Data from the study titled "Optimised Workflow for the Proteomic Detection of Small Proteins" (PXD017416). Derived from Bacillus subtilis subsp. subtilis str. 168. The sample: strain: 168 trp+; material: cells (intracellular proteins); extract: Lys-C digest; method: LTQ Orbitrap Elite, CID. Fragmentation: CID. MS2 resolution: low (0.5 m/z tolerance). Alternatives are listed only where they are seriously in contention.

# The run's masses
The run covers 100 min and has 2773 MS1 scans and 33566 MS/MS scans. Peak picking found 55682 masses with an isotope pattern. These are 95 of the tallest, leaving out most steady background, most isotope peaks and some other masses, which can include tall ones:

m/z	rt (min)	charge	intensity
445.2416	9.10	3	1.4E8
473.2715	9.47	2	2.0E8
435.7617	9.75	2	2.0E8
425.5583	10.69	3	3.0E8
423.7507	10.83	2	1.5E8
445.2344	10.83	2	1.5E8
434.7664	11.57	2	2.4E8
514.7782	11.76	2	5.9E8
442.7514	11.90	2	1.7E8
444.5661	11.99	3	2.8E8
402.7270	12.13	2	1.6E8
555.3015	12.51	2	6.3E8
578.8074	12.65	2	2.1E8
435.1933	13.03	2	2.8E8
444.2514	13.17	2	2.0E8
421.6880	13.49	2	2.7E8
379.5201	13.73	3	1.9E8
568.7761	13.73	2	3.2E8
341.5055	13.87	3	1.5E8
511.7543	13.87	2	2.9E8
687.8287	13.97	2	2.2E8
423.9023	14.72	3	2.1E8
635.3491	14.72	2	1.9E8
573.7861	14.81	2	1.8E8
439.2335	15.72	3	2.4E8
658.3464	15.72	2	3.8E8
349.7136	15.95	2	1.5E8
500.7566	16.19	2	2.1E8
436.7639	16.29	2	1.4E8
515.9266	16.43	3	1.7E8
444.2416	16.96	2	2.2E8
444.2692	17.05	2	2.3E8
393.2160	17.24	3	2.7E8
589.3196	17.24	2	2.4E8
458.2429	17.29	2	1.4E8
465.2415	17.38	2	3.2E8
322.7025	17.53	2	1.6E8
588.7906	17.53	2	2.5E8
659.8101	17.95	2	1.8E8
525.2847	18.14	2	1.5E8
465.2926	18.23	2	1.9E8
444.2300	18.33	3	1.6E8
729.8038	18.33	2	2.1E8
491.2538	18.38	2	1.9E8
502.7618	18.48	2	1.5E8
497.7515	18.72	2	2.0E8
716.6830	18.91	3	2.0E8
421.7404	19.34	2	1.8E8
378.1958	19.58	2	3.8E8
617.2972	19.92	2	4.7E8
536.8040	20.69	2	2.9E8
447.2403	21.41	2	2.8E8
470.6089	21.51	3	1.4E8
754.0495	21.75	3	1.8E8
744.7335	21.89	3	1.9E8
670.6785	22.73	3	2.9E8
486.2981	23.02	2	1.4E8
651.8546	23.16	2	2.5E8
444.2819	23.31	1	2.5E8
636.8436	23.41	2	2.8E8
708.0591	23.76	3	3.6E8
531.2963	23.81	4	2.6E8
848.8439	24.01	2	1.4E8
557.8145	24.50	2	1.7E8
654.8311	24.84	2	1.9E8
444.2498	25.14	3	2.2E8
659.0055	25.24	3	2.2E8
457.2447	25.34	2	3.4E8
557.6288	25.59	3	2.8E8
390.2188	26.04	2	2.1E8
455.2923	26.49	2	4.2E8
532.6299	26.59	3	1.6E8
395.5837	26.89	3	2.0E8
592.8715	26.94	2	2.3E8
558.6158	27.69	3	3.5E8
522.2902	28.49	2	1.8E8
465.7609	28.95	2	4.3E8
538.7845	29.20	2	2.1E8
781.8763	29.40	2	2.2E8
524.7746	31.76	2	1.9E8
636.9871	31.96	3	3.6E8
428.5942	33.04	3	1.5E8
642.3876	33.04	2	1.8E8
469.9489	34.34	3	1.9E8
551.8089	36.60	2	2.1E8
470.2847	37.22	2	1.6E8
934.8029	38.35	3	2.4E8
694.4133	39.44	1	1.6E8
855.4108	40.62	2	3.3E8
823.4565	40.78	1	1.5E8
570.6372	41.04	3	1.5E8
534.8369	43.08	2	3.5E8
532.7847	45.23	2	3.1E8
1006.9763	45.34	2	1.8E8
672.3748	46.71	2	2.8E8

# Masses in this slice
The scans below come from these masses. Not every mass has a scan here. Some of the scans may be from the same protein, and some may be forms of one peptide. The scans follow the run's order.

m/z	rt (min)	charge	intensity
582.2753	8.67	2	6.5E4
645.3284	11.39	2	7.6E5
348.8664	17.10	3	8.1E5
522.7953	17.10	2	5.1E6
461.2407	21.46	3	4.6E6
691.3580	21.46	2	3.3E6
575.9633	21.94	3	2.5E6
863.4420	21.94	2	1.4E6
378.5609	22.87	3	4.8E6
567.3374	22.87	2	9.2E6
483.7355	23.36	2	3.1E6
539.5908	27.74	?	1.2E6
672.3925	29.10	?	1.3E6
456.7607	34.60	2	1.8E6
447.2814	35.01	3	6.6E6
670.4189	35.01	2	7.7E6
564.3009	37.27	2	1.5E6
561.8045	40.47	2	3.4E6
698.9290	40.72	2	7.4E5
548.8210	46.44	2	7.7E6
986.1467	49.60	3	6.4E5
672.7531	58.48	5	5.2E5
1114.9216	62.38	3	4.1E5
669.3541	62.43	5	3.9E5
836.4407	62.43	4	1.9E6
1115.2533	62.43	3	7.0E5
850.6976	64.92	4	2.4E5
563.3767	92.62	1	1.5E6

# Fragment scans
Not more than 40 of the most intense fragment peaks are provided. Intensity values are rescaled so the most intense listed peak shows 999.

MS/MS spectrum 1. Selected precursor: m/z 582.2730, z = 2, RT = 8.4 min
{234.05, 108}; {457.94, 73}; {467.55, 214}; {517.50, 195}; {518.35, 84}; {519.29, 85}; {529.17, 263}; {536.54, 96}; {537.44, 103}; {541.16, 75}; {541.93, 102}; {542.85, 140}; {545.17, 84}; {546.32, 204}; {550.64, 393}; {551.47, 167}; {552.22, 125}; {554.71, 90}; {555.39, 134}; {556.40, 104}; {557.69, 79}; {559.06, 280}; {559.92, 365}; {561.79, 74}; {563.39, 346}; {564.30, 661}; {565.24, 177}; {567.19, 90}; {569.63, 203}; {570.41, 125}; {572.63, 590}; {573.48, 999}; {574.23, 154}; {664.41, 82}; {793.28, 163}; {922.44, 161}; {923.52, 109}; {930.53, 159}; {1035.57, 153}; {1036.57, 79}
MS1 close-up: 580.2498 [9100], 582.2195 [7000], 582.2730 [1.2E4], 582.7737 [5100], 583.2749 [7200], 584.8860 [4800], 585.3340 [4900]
Best hit: KIEEGDEESK (prob. 99%)
Interpreted peaks: 573.48: parent-H2O(2+), 793.28: y7, 922.44: y8, 930.53: b8, 1035.57: y9, 923.52: y8+i, 234.05: y2, 664.41: y6, 1036.57: y9+i

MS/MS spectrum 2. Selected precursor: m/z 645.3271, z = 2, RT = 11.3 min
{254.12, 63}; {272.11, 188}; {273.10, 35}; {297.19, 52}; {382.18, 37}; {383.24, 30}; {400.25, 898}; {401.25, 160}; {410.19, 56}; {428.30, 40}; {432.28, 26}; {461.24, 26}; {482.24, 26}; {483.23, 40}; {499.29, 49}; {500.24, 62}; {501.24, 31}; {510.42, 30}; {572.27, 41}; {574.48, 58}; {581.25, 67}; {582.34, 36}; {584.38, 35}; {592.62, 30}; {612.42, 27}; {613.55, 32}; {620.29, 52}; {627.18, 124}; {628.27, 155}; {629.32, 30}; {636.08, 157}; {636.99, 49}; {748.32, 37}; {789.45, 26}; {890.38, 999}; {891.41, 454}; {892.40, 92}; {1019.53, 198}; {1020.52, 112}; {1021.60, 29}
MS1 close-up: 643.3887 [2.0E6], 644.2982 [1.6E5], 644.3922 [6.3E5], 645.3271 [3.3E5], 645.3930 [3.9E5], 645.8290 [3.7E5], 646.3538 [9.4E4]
Best hit: unknown

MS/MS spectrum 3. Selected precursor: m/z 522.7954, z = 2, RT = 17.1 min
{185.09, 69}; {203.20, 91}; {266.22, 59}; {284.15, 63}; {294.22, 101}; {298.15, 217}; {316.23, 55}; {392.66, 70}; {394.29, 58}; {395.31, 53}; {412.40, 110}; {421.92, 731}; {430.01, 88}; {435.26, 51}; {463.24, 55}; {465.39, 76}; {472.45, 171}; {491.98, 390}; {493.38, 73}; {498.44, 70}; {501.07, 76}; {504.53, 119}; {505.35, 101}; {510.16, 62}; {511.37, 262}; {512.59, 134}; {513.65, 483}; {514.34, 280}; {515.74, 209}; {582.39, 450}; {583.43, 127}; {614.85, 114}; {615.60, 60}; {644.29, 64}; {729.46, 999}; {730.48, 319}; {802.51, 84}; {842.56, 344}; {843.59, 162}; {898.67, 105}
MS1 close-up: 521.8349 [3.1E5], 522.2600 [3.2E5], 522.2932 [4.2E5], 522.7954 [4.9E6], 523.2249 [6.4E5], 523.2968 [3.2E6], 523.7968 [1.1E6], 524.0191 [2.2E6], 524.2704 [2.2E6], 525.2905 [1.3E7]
Best hit: TTIFAVQHK (prob. 99%)
Interpreted peaks: 729.46: y6, 421.92: y7(2+), 513.65: parent-H2O(2+), 582.39: y5, 842.56: y7, 730.48: y6+i, 511.37: y4, 298.15: b3-H2O, 472.45: y8(2+), 843.59: y7+i, 583.43: y5+i, 412.40: y3, 898.67: b8, 203.20: b2, 493.38: y4-H2O, 185.09: b2-H2O, 284.15: y2, 266.22: y2-H2O, 394.29: y3-H2O, 463.24: b4, 316.23: b3, 435.26: a4

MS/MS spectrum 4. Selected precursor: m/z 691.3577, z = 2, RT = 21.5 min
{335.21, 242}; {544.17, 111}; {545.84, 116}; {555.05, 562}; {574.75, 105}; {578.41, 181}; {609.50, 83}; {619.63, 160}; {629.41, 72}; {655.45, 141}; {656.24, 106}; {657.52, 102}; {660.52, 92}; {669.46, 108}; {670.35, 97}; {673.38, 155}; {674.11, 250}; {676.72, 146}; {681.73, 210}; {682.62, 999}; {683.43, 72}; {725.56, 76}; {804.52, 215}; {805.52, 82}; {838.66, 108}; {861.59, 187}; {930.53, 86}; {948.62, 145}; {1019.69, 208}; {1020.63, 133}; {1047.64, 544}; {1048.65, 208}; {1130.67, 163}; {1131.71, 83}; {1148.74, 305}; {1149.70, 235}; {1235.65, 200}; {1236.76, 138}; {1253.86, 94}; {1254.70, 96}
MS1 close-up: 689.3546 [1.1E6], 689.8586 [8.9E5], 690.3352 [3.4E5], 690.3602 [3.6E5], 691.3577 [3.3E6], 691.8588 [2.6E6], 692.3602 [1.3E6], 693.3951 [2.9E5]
Best hit: SGEGGRLFGSVTSK (prob. 99%)
Interpreted peaks: 682.62: parent-H2O(2+), 555.05: y11(2+), 1047.64: b11, 1148.74: b12, 335.21: y3, 1149.70: b12+i, 804.52: b8, 1048.65: b11+i, 1235.65: b13, 861.59: b9, 578.41: y6, 1130.67: b12-H2O, 619.63: y12(2+), 948.62: b10, 1236.76: b13+i, 544.17: b6, 838.66: y8, 657.52: b7, 930.53: b10-H2O, 1131.71: b12-H2O+i, 805.52: b8+i, 725.56: y7, 629.41: a7

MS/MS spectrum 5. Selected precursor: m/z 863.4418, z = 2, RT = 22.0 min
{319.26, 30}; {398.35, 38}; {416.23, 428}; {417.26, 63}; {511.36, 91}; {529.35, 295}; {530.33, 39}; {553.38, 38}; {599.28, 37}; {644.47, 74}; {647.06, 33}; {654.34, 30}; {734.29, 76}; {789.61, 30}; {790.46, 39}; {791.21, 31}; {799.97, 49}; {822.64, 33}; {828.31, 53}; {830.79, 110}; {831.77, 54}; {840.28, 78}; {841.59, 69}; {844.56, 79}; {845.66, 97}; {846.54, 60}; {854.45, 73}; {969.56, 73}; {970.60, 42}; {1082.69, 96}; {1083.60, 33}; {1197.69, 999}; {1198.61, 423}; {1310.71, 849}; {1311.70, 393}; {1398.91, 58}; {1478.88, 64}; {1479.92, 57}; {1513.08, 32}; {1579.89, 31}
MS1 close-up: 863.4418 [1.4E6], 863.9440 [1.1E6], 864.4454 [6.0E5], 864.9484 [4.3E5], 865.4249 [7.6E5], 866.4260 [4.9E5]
Best hit: GRNPQTGEEIDIPATK (prob. 99%)
Interpreted peaks: 1197.69: b11, 1310.71: b12, 416.23: y4, 1198.61: b11+i, 1311.70: b12+i, 529.35: y5, 1082.69: b10, 511.36: y5-H2O, 644.47: y6, 854.45: parent-H2O(2+), 969.56: b9, 1478.88: b14, 417.26: y4+i, 1398.91: y13, 1479.92: b14+i, 970.60: b9+i, 530.33: y5+i, 553.38: b5, 398.35: y4-H2O, 1083.60: b10+i, 822.64: b8-H2O, 1579.89: b15, 319.26: y3, 654.34: b6

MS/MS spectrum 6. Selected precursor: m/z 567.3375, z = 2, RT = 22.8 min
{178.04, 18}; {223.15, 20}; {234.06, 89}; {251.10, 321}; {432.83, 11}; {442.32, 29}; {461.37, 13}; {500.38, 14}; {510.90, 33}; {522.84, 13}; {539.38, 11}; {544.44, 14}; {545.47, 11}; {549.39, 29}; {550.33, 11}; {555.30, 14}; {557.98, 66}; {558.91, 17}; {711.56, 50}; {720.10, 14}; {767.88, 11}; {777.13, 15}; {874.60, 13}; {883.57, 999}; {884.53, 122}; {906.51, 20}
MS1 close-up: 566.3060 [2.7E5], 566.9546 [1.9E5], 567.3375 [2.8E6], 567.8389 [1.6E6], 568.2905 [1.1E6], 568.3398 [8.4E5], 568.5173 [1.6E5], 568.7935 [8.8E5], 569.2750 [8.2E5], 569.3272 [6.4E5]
Best hit: LHPEVQAVLK (prob. 90%)
Interpreted peaks: 883.57: y8, 251.10: b2, 884.53: y8+i, 234.06: b2-NH3, 510.90: y9(2+), 442.32: y8(2+)

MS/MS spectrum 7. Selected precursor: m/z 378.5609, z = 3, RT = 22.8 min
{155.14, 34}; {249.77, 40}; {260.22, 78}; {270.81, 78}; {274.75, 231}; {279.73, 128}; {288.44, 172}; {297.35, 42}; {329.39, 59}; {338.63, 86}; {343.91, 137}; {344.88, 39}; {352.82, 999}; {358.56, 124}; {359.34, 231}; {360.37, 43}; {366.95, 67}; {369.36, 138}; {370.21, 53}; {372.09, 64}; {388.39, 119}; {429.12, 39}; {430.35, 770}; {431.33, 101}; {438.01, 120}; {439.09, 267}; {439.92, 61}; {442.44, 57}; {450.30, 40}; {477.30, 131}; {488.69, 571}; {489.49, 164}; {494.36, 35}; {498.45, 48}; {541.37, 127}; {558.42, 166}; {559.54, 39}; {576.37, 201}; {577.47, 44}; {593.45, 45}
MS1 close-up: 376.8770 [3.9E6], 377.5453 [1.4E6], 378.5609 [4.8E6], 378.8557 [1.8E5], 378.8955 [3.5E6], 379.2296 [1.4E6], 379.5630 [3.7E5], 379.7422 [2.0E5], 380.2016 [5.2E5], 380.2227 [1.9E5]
Best hit: LHPEVQAVLK (prob. 99%)
Interpreted peaks: 352.82: b6(2+), 430.35: y4, 359.34: y3, 576.37: b5, 558.42: y5, 343.91: b6-H2O(2+), 477.30: b4, 279.73: y5(2+) or b5-H2O(2+), 541.37: y5-NH3, 438.01: b8(2+), 388.39: b7(2+), 431.33: y4+i, 260.22: y2, 329.39: y6(2+), 442.44: y8(2+), 577.47: b5+i, 360.37: y3+i, 559.54: y5+i, 494.36: b9(2+)

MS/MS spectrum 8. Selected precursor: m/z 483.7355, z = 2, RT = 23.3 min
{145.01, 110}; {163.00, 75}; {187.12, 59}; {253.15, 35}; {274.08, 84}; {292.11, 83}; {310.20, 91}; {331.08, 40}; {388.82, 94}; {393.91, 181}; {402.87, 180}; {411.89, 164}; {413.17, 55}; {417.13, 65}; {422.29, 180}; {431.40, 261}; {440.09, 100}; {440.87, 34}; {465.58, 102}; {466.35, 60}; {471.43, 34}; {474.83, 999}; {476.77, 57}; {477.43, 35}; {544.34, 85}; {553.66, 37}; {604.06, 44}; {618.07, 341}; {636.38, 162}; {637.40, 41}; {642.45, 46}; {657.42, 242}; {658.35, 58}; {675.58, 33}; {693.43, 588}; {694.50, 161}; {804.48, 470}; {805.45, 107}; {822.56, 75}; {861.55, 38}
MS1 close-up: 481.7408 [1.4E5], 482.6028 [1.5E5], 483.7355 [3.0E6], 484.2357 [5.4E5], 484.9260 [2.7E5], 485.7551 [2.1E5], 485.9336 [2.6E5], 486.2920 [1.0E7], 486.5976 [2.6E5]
Relative to scan 4, this peptide measures about 415.24 Da lighter. Recurring here: that scan's b6, b7 and b8. Moved by the same mass, divided by the ion's charge: scan 4's y6 to 163.00 (y2 here), y7 to 310.20 (y3 here), y12(2+) to 411.89 (y8(2+) here).
Best hit: SGEGGRLFGS (prob. 99%)
Interpreted peaks: 474.83: parent-H2O(2+), 693.43: y7, 804.48: b8, 431.40: b9(2+) or y9-H2O(2+), 657.42: b7, 402.87: b8(2+) or y8-H2O(2+), 411.89: y8(2+), 636.38: y6, 694.50: y7+i, 145.01: b2, 310.20: y3, 544.34: b6, 274.08: b3, 292.11: y3-H2O, 163.00: y2, 822.56: y8, 658.35: b7+i, 637.40: y6+i, 331.08: b4

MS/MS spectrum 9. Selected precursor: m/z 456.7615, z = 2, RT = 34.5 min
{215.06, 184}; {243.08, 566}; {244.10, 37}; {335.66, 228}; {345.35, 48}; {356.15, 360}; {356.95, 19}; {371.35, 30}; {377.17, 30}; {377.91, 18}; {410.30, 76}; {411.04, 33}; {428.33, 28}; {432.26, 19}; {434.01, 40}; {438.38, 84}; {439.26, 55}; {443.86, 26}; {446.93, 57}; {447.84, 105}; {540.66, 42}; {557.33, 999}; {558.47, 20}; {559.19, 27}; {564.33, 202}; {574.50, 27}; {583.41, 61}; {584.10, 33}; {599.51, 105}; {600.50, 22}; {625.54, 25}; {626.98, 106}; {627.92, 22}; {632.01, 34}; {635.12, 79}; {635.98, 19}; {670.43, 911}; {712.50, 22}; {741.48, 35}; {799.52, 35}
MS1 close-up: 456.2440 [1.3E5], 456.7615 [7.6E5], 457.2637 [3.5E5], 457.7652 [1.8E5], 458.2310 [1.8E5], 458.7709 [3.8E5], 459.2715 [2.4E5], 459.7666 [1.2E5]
Best hit: LELPDGIR (prob. 98%)
Interpreted peaks: 557.33: y5, 670.43: y6, 243.08: b2, 356.15: b3, 335.66: y6(2+), 215.06: a2, 447.84: parent-H2O(2+), 345.35: y3, 799.52: y7, 625.54: b6, 558.47: y5+i

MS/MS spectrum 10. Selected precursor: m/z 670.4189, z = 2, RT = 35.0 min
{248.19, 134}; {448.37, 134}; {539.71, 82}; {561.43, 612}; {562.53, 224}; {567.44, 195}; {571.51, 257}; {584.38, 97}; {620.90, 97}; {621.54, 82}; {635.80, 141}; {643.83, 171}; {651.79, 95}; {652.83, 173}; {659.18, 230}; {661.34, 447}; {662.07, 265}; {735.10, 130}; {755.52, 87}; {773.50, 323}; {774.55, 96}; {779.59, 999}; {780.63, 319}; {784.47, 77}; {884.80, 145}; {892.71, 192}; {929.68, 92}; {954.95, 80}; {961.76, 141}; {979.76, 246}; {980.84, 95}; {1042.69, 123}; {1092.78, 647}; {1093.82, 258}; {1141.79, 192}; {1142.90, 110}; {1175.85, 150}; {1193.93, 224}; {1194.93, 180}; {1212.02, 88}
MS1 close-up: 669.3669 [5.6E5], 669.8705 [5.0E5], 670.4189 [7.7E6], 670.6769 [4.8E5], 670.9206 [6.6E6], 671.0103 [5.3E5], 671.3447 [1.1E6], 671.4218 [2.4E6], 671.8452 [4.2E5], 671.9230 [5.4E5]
Best hit: VVVLRPDLSLTK (prob. 99%)
Interpreted peaks: 779.59: b7, 1092.78: b10, 561.43: y5, 661.34: parent-H2O(2+), 773.50: y7, 780.63: b7+i, 1093.82: b10+i, 571.51: y10(2+), 979.76: b9, 562.53: y5+i, 1193.93: b11, 567.44: b5, 1141.79: y10, 892.71: b8, 1194.93: b11+i, 1175.85: b11-H2O, 961.76: b9-H2O, 448.37: y4, 248.19: y2, 1042.69: y9, 1142.90: y10+i, 620.90: y11(2+), 774.55: y7+i, 980.84: b9+i, 929.68: y8, 755.52: y7-H2O

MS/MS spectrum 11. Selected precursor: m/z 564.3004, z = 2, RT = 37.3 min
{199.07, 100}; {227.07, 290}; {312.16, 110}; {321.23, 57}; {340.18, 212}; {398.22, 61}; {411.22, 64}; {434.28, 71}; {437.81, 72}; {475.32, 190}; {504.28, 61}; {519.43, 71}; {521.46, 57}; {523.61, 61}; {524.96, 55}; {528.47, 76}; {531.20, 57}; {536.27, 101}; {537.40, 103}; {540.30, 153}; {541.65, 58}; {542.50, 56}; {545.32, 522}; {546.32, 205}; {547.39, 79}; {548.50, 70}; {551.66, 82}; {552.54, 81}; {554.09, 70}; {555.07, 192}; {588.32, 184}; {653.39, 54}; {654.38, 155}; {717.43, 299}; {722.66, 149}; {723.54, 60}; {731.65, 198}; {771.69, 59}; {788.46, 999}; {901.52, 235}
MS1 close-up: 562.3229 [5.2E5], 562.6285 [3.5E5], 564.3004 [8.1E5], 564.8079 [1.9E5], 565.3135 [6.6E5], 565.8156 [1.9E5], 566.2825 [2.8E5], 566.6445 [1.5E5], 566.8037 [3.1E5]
Best hit: (+26.02)-EAIAELEQAK (prob. 90%)
Interpreted peaks: 788.46: y7, 717.43: y6, 227.07: b2, 901.52: y8, 340.18: b3, 475.32: y4, 588.32: y5, 540.30: b5, 312.16: a3, 199.07: a2, 411.22: b4, 653.39: b6

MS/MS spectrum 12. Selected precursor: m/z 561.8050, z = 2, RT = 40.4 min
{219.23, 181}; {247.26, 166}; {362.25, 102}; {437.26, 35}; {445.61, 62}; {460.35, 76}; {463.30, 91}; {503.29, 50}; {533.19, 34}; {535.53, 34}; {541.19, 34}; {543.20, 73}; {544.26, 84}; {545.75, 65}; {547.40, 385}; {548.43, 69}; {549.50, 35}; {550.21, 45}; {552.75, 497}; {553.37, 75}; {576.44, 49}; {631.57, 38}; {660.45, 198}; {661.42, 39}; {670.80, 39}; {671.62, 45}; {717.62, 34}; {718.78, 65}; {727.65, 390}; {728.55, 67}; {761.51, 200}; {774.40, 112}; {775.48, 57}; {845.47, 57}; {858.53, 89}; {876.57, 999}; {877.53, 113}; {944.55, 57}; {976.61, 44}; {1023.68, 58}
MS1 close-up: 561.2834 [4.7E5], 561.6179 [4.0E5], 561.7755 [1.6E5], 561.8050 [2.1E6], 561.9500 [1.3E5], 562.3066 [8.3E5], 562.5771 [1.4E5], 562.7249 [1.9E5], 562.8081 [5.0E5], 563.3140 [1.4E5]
Best hit: VFDTISEALK (prob. 99%)
Interpreted peaks: 876.57: y8, 552.75: parent-H2O(2+), 547.40: y5, 761.51: y7, 660.45: y6, 219.23: a2, 247.26: b2, 877.53: y8+i, 774.40: b7-H2O, 362.25: b3, 463.30: b4, 858.53: y8-H2O, 460.35: y4, 1023.68: y9, 845.47: b8-H2O, 775.48: b7-H2O+i, 576.44: b5, 976.61: b9, 661.42: y6+i

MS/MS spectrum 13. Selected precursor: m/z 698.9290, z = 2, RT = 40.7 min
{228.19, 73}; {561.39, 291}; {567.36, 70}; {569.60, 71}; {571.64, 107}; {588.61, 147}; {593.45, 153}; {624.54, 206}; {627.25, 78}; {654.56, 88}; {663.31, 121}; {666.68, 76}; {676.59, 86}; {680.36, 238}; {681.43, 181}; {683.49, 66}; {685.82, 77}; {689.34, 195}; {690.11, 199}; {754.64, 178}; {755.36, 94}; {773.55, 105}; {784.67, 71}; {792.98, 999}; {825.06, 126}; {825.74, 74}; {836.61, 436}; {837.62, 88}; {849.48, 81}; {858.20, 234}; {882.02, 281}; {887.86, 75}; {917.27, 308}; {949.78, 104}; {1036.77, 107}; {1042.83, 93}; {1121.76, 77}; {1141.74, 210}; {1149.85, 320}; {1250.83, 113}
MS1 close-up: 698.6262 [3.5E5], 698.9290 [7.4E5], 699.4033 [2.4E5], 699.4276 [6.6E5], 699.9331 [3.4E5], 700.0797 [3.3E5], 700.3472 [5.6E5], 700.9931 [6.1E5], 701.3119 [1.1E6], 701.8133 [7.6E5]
Relative to scan 10, this peptide measures about 57.02 Da heavier. Shared peaks include scan 10's y5, y7, y9, y10 and y10(2+). Shifted by that mass: scan 10's b5 to 624.54, b7 to 836.61, b8 to 949.78, b9 to 1036.77, b10 to 1149.85.
Best hit: (+57.02)-VVVLRPDLSLTK (prob. 70%)
Interpreted peaks: 836.61: b7, 1149.85: b10, 561.39: y5, 1141.74: y10, 624.54: b5, 690.11: parent-H2O(2+), 1250.83: b11, 1036.77: b9, 571.64: y10(2+), 773.55: y7, 949.78: b8, 1042.83: y9, 837.62: b7+i, 676.59: y6, 1121.76: a10, 228.19: a2

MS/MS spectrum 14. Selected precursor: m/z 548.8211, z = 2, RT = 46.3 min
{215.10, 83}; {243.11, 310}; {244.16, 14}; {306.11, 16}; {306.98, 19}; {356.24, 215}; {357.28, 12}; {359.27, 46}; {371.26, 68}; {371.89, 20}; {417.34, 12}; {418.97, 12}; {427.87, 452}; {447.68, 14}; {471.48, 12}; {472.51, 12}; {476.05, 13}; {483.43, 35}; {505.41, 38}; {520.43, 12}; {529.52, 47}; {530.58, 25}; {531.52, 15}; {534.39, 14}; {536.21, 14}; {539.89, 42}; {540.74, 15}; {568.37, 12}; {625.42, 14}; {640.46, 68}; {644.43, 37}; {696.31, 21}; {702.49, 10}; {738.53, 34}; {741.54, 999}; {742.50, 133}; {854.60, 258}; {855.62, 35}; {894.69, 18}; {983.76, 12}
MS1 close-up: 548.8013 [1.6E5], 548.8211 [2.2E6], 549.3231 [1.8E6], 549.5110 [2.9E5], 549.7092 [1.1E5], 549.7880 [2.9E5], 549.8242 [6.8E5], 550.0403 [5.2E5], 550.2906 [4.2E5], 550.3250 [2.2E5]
Against scan 9, this peptide measures about 184.12 Da heavier. Shared peaks include scan 9's b2 and b3. Shifted by that mass, divided by the ion's charge: that scan's y3 to 529.52 (y5 here), y5 to 741.54 (y7 here), y6 to 854.60 (y8 here), y6(2+) to 427.87 (y8(2+) here).
Best hit: LELPDGIRAL (prob. 99%)
Interpreted peaks: 741.54: y7, 427.87: y8(2+), 243.11: b2, 854.60: y8, 356.24: b3, 742.50: y7+i, 215.10: a2, 371.26: y7(2+), 529.52: y5, 359.27: y3, 539.89: parent-H2O(2+), 644.43: y6, 855.62: y8+i, 738.53: b7, 357.28: b3+i

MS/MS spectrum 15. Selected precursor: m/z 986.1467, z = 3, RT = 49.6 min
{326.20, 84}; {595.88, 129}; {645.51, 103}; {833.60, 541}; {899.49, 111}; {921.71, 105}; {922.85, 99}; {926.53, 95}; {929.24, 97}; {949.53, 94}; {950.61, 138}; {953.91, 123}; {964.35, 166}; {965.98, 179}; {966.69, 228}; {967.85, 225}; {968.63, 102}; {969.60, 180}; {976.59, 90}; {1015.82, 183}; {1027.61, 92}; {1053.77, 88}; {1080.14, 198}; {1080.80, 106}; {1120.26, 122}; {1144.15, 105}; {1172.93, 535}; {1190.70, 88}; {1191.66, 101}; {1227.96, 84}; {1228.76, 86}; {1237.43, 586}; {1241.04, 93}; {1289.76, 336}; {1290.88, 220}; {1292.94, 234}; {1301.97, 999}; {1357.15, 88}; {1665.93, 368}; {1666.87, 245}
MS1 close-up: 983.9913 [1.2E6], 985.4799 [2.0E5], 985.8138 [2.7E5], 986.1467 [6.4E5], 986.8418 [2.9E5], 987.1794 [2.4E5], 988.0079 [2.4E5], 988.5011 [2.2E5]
Best hit: AVRELSGWQYVPVTC(+57.02)MQEMDVTGGLK selected as M+2 (prob. 90%)
Interpreted peaks: 833.60: y15(2+), 1665.93: y15, 1289.76: b11, 1666.87: y15+i, 1290.88: b11+i, 964.35: y17(2+), 595.88: b10(2+), 899.49: b8, 645.51: b11(2+), 929.24: y24(3+), 949.53: y9, 1241.04: b21(2+) or y22-H2O(2+), 1027.61: b9, 1190.70: b10

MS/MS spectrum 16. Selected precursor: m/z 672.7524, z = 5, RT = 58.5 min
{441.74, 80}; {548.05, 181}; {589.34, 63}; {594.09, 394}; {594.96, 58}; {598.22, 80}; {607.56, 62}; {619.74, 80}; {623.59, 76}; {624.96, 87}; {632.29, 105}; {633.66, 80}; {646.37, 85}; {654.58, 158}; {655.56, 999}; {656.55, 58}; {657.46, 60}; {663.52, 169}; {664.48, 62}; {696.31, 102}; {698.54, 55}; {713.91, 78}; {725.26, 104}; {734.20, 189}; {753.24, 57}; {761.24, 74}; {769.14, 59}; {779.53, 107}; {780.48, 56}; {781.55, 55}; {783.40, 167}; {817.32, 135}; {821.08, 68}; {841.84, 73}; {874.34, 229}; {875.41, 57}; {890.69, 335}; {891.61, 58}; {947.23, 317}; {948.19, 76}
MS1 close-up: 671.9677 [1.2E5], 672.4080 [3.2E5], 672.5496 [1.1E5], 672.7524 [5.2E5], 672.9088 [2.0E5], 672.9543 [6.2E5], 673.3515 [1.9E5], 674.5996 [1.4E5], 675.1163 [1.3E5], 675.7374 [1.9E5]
Best hit: IIEEN(+0.98)HTKPEDVVQM(+15.99)LLSATPDLHAVFPAK (prob. 45%) or IIEENHTKPEDVVQM(+15.99)LLSATPDLHAVFPAK selected as M+1 (prob. 40%)
Deamidation and a 13C precursor both add about 1 Da.
Interpreted peaks (first sequence): 890.69: b15(2+), 947.23: b16(2+), 734.20: y14(2+), 548.05: y10(2+), 654.58: b11(2+), 817.32: b14(2+), 632.29: y6, 441.74: y8(2+)

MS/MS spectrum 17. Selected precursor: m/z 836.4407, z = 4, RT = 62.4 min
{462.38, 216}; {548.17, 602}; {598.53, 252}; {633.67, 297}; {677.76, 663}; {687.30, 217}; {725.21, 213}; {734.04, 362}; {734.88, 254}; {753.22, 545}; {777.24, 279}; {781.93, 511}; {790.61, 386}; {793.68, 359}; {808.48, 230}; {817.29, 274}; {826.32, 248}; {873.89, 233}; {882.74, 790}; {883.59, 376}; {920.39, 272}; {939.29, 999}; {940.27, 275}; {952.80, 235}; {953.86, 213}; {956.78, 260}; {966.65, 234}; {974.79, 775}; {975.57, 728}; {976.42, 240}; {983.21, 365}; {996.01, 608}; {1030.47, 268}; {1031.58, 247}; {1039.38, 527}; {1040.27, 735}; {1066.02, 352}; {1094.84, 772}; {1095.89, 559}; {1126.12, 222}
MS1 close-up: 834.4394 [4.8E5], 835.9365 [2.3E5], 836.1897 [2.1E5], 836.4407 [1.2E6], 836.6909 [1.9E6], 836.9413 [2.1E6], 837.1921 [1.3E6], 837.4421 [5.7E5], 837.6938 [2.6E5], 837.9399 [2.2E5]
Best hit: IIEENHTKPEDVVQMLLSATPDLHAVFPAK (prob. 90%)
Interpreted peaks: 939.29: b16(2+), 882.74: b15(2+) or y8, 1094.84: y10, 996.01: b17(2+), 1095.89: y10+i, 753.22: b13(2+), 1039.38: b18(2+), 790.61: y15(2+), 734.04: y14(2+), 793.68: y22(3+), 817.29: b14(2+), 920.39: y17(2+), 598.53: y11(2+), 873.89: b15-NH3(2+) or b15-H2O(2+), 462.38: y4

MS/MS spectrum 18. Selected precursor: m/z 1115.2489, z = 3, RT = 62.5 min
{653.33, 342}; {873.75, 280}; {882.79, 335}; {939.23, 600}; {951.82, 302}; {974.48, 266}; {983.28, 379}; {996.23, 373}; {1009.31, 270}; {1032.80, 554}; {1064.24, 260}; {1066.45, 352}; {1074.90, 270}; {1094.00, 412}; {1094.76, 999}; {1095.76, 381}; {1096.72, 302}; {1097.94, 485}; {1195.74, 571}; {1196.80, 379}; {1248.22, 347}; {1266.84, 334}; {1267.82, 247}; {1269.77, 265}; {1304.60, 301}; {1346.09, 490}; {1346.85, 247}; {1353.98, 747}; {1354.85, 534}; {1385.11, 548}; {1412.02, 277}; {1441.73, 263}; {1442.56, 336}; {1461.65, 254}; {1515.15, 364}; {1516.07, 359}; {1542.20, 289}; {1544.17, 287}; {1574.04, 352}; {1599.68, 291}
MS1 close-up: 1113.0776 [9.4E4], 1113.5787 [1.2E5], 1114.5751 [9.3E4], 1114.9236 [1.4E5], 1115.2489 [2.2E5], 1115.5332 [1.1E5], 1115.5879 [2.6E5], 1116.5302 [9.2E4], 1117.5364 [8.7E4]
Best hit: IIEENHTKPEDVVQ(+0.98)MLLSATPDLHAVFPAK (prob. 60%) or IIEEN(+0.98)HTKPEDVVQMLLSATPDLHAVFPAK (prob. 15%)
These differ only in where the modification sits.
Interpreted peaks (first sequence): 1094.76: y10, 1353.98: y13, 1195.74: y11, 1354.85: y13+i, 1095.76: y10+i, 1196.80: y11+i, 996.23: b17(2+), 882.79: y8, 1266.84: y12, 1304.60: y24(2+), 1599.68: b29(2+), 1074.90: b19(2+), 1441.73: b26(2+), 1267.82: y12+i

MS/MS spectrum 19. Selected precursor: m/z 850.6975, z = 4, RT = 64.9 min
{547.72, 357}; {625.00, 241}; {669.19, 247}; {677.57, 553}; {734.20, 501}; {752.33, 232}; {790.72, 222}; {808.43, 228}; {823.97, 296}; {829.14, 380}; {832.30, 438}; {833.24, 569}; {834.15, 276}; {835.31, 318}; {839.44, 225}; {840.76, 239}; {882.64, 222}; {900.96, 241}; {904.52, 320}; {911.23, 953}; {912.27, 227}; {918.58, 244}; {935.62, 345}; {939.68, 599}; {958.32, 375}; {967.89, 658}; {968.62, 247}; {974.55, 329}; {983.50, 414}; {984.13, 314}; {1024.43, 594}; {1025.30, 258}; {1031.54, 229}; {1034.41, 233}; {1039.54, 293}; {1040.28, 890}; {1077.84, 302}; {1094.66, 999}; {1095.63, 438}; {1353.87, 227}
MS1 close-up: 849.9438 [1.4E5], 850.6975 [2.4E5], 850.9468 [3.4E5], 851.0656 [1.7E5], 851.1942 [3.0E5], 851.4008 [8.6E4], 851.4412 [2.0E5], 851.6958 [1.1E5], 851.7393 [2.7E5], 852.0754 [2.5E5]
Best hit: (+57.02)-IIEENHTKPEDVVQMLLSATPDLHAVFPAK (prob. 10%) or IIEENH(+57.02)TKPEDVVQMLLSATPDLHAVFPAK (prob. 10%) or IIE(+57.02)ENHTKPEDVVQMLLSATPDLHAVFPAK (prob. 5%) or IIEE(+57.02)NHTKPEDVVQMLLSATPDLHAVFPAK (prob. 5%)
These differ only in where the modification sits.
Interpreted peaks (first sequence): 1094.66: y10, 911.23: b15(2+), 967.89: b16(2+), 1024.43: b17(2+), 677.57: y13(2+), 734.20: y14(2+), 1095.63: y10+i, 1039.54: y28(3+), 625.00: b10(2+), 752.33: y7-NH3, 1353.87: y13, 882.64: y8, 790.72: y15(2+)

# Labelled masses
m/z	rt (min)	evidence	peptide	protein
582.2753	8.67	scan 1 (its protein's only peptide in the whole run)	KIEEGDEESK	sigA (rests on one peptide)
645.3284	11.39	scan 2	unknown	-
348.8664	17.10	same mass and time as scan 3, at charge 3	TTIFAVQHK	clpQ
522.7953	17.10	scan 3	TTIFAVQHK	clpQ
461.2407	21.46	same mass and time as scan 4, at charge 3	SGEGGRLFGSVTSK	rplI
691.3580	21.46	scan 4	SGEGGRLFGSVTSK	rplI
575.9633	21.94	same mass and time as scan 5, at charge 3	GRNPQTGEEIDIPATK	hup2
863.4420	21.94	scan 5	GRNPQTGEEIDIPATK	hup2
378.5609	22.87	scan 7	LHPEVQAVLK	rplI
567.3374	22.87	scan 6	LHPEVQAVLK	rplI
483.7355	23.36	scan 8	SGEGGRLFGS	rplI
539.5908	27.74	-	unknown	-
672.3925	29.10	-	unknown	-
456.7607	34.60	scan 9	LELPDGIR	rplI
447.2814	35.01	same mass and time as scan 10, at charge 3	VVVLRPDLSLTK	aroH
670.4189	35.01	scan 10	VVVLRPDLSLTK	aroH
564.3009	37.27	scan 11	(+26.02)-EAIAELEQAK	rplI
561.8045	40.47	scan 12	VFDTISEALK	hup2
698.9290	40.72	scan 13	(+57.02)-VVVLRPDLSLTK (uncertain)	aroH, if the peptide is right
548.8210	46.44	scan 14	LELPDGIRAL	rplI
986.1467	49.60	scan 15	AVRELSGWQYVPVTC(+57.02)MQEMDVTGGLK selected as M+2	aroH
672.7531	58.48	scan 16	IIEEN(+0.98)HTKPEDVVQM(+15.99)LLSATPDLHAVFPAK (uncertain)	aroH
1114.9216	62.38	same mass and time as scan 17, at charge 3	IIEENHTKPEDVVQMLLSATPDLHAVFPAK	aroH
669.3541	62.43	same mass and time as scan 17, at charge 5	IIEENHTKPEDVVQMLLSATPDLHAVFPAK	aroH
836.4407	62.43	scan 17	IIEENHTKPEDVVQMLLSATPDLHAVFPAK	aroH
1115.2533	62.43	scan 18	IIEENHTKPEDVVQ(+0.98)MLLSATPDLHAVFPAK (uncertain)	aroH, if the peptide is right
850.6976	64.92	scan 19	(+57.02)-IIEENHTKPEDVVQMLLSATPDLHAVFPAK (only a guess)	aroH, if the peptide is right
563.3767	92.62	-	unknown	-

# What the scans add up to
- Scans 4, 6, 7, 8, 9, 11 and 14: 6 peptides of Large ribosomal subunit protein bL9 (rplI, P37437). These scans cover residues 57-66, 83-96, 115-124 and 133-142 of its 149 residues.
- Scans 5 and 12: 2 peptides of SPbeta prophage-derived DNA-binding protein HU 2 (hup2, P68573). These scans cover residues 28-37 and 60-75 of its 92 residues.
- Scans 10, 15, 16 and 17: 3 peptides of Chorismate mutase AroH (aroH, P19080). These scans cover residues 31-86 and 112-123 of its 127 residues. Scans 13, 18 and 19 may belong here too.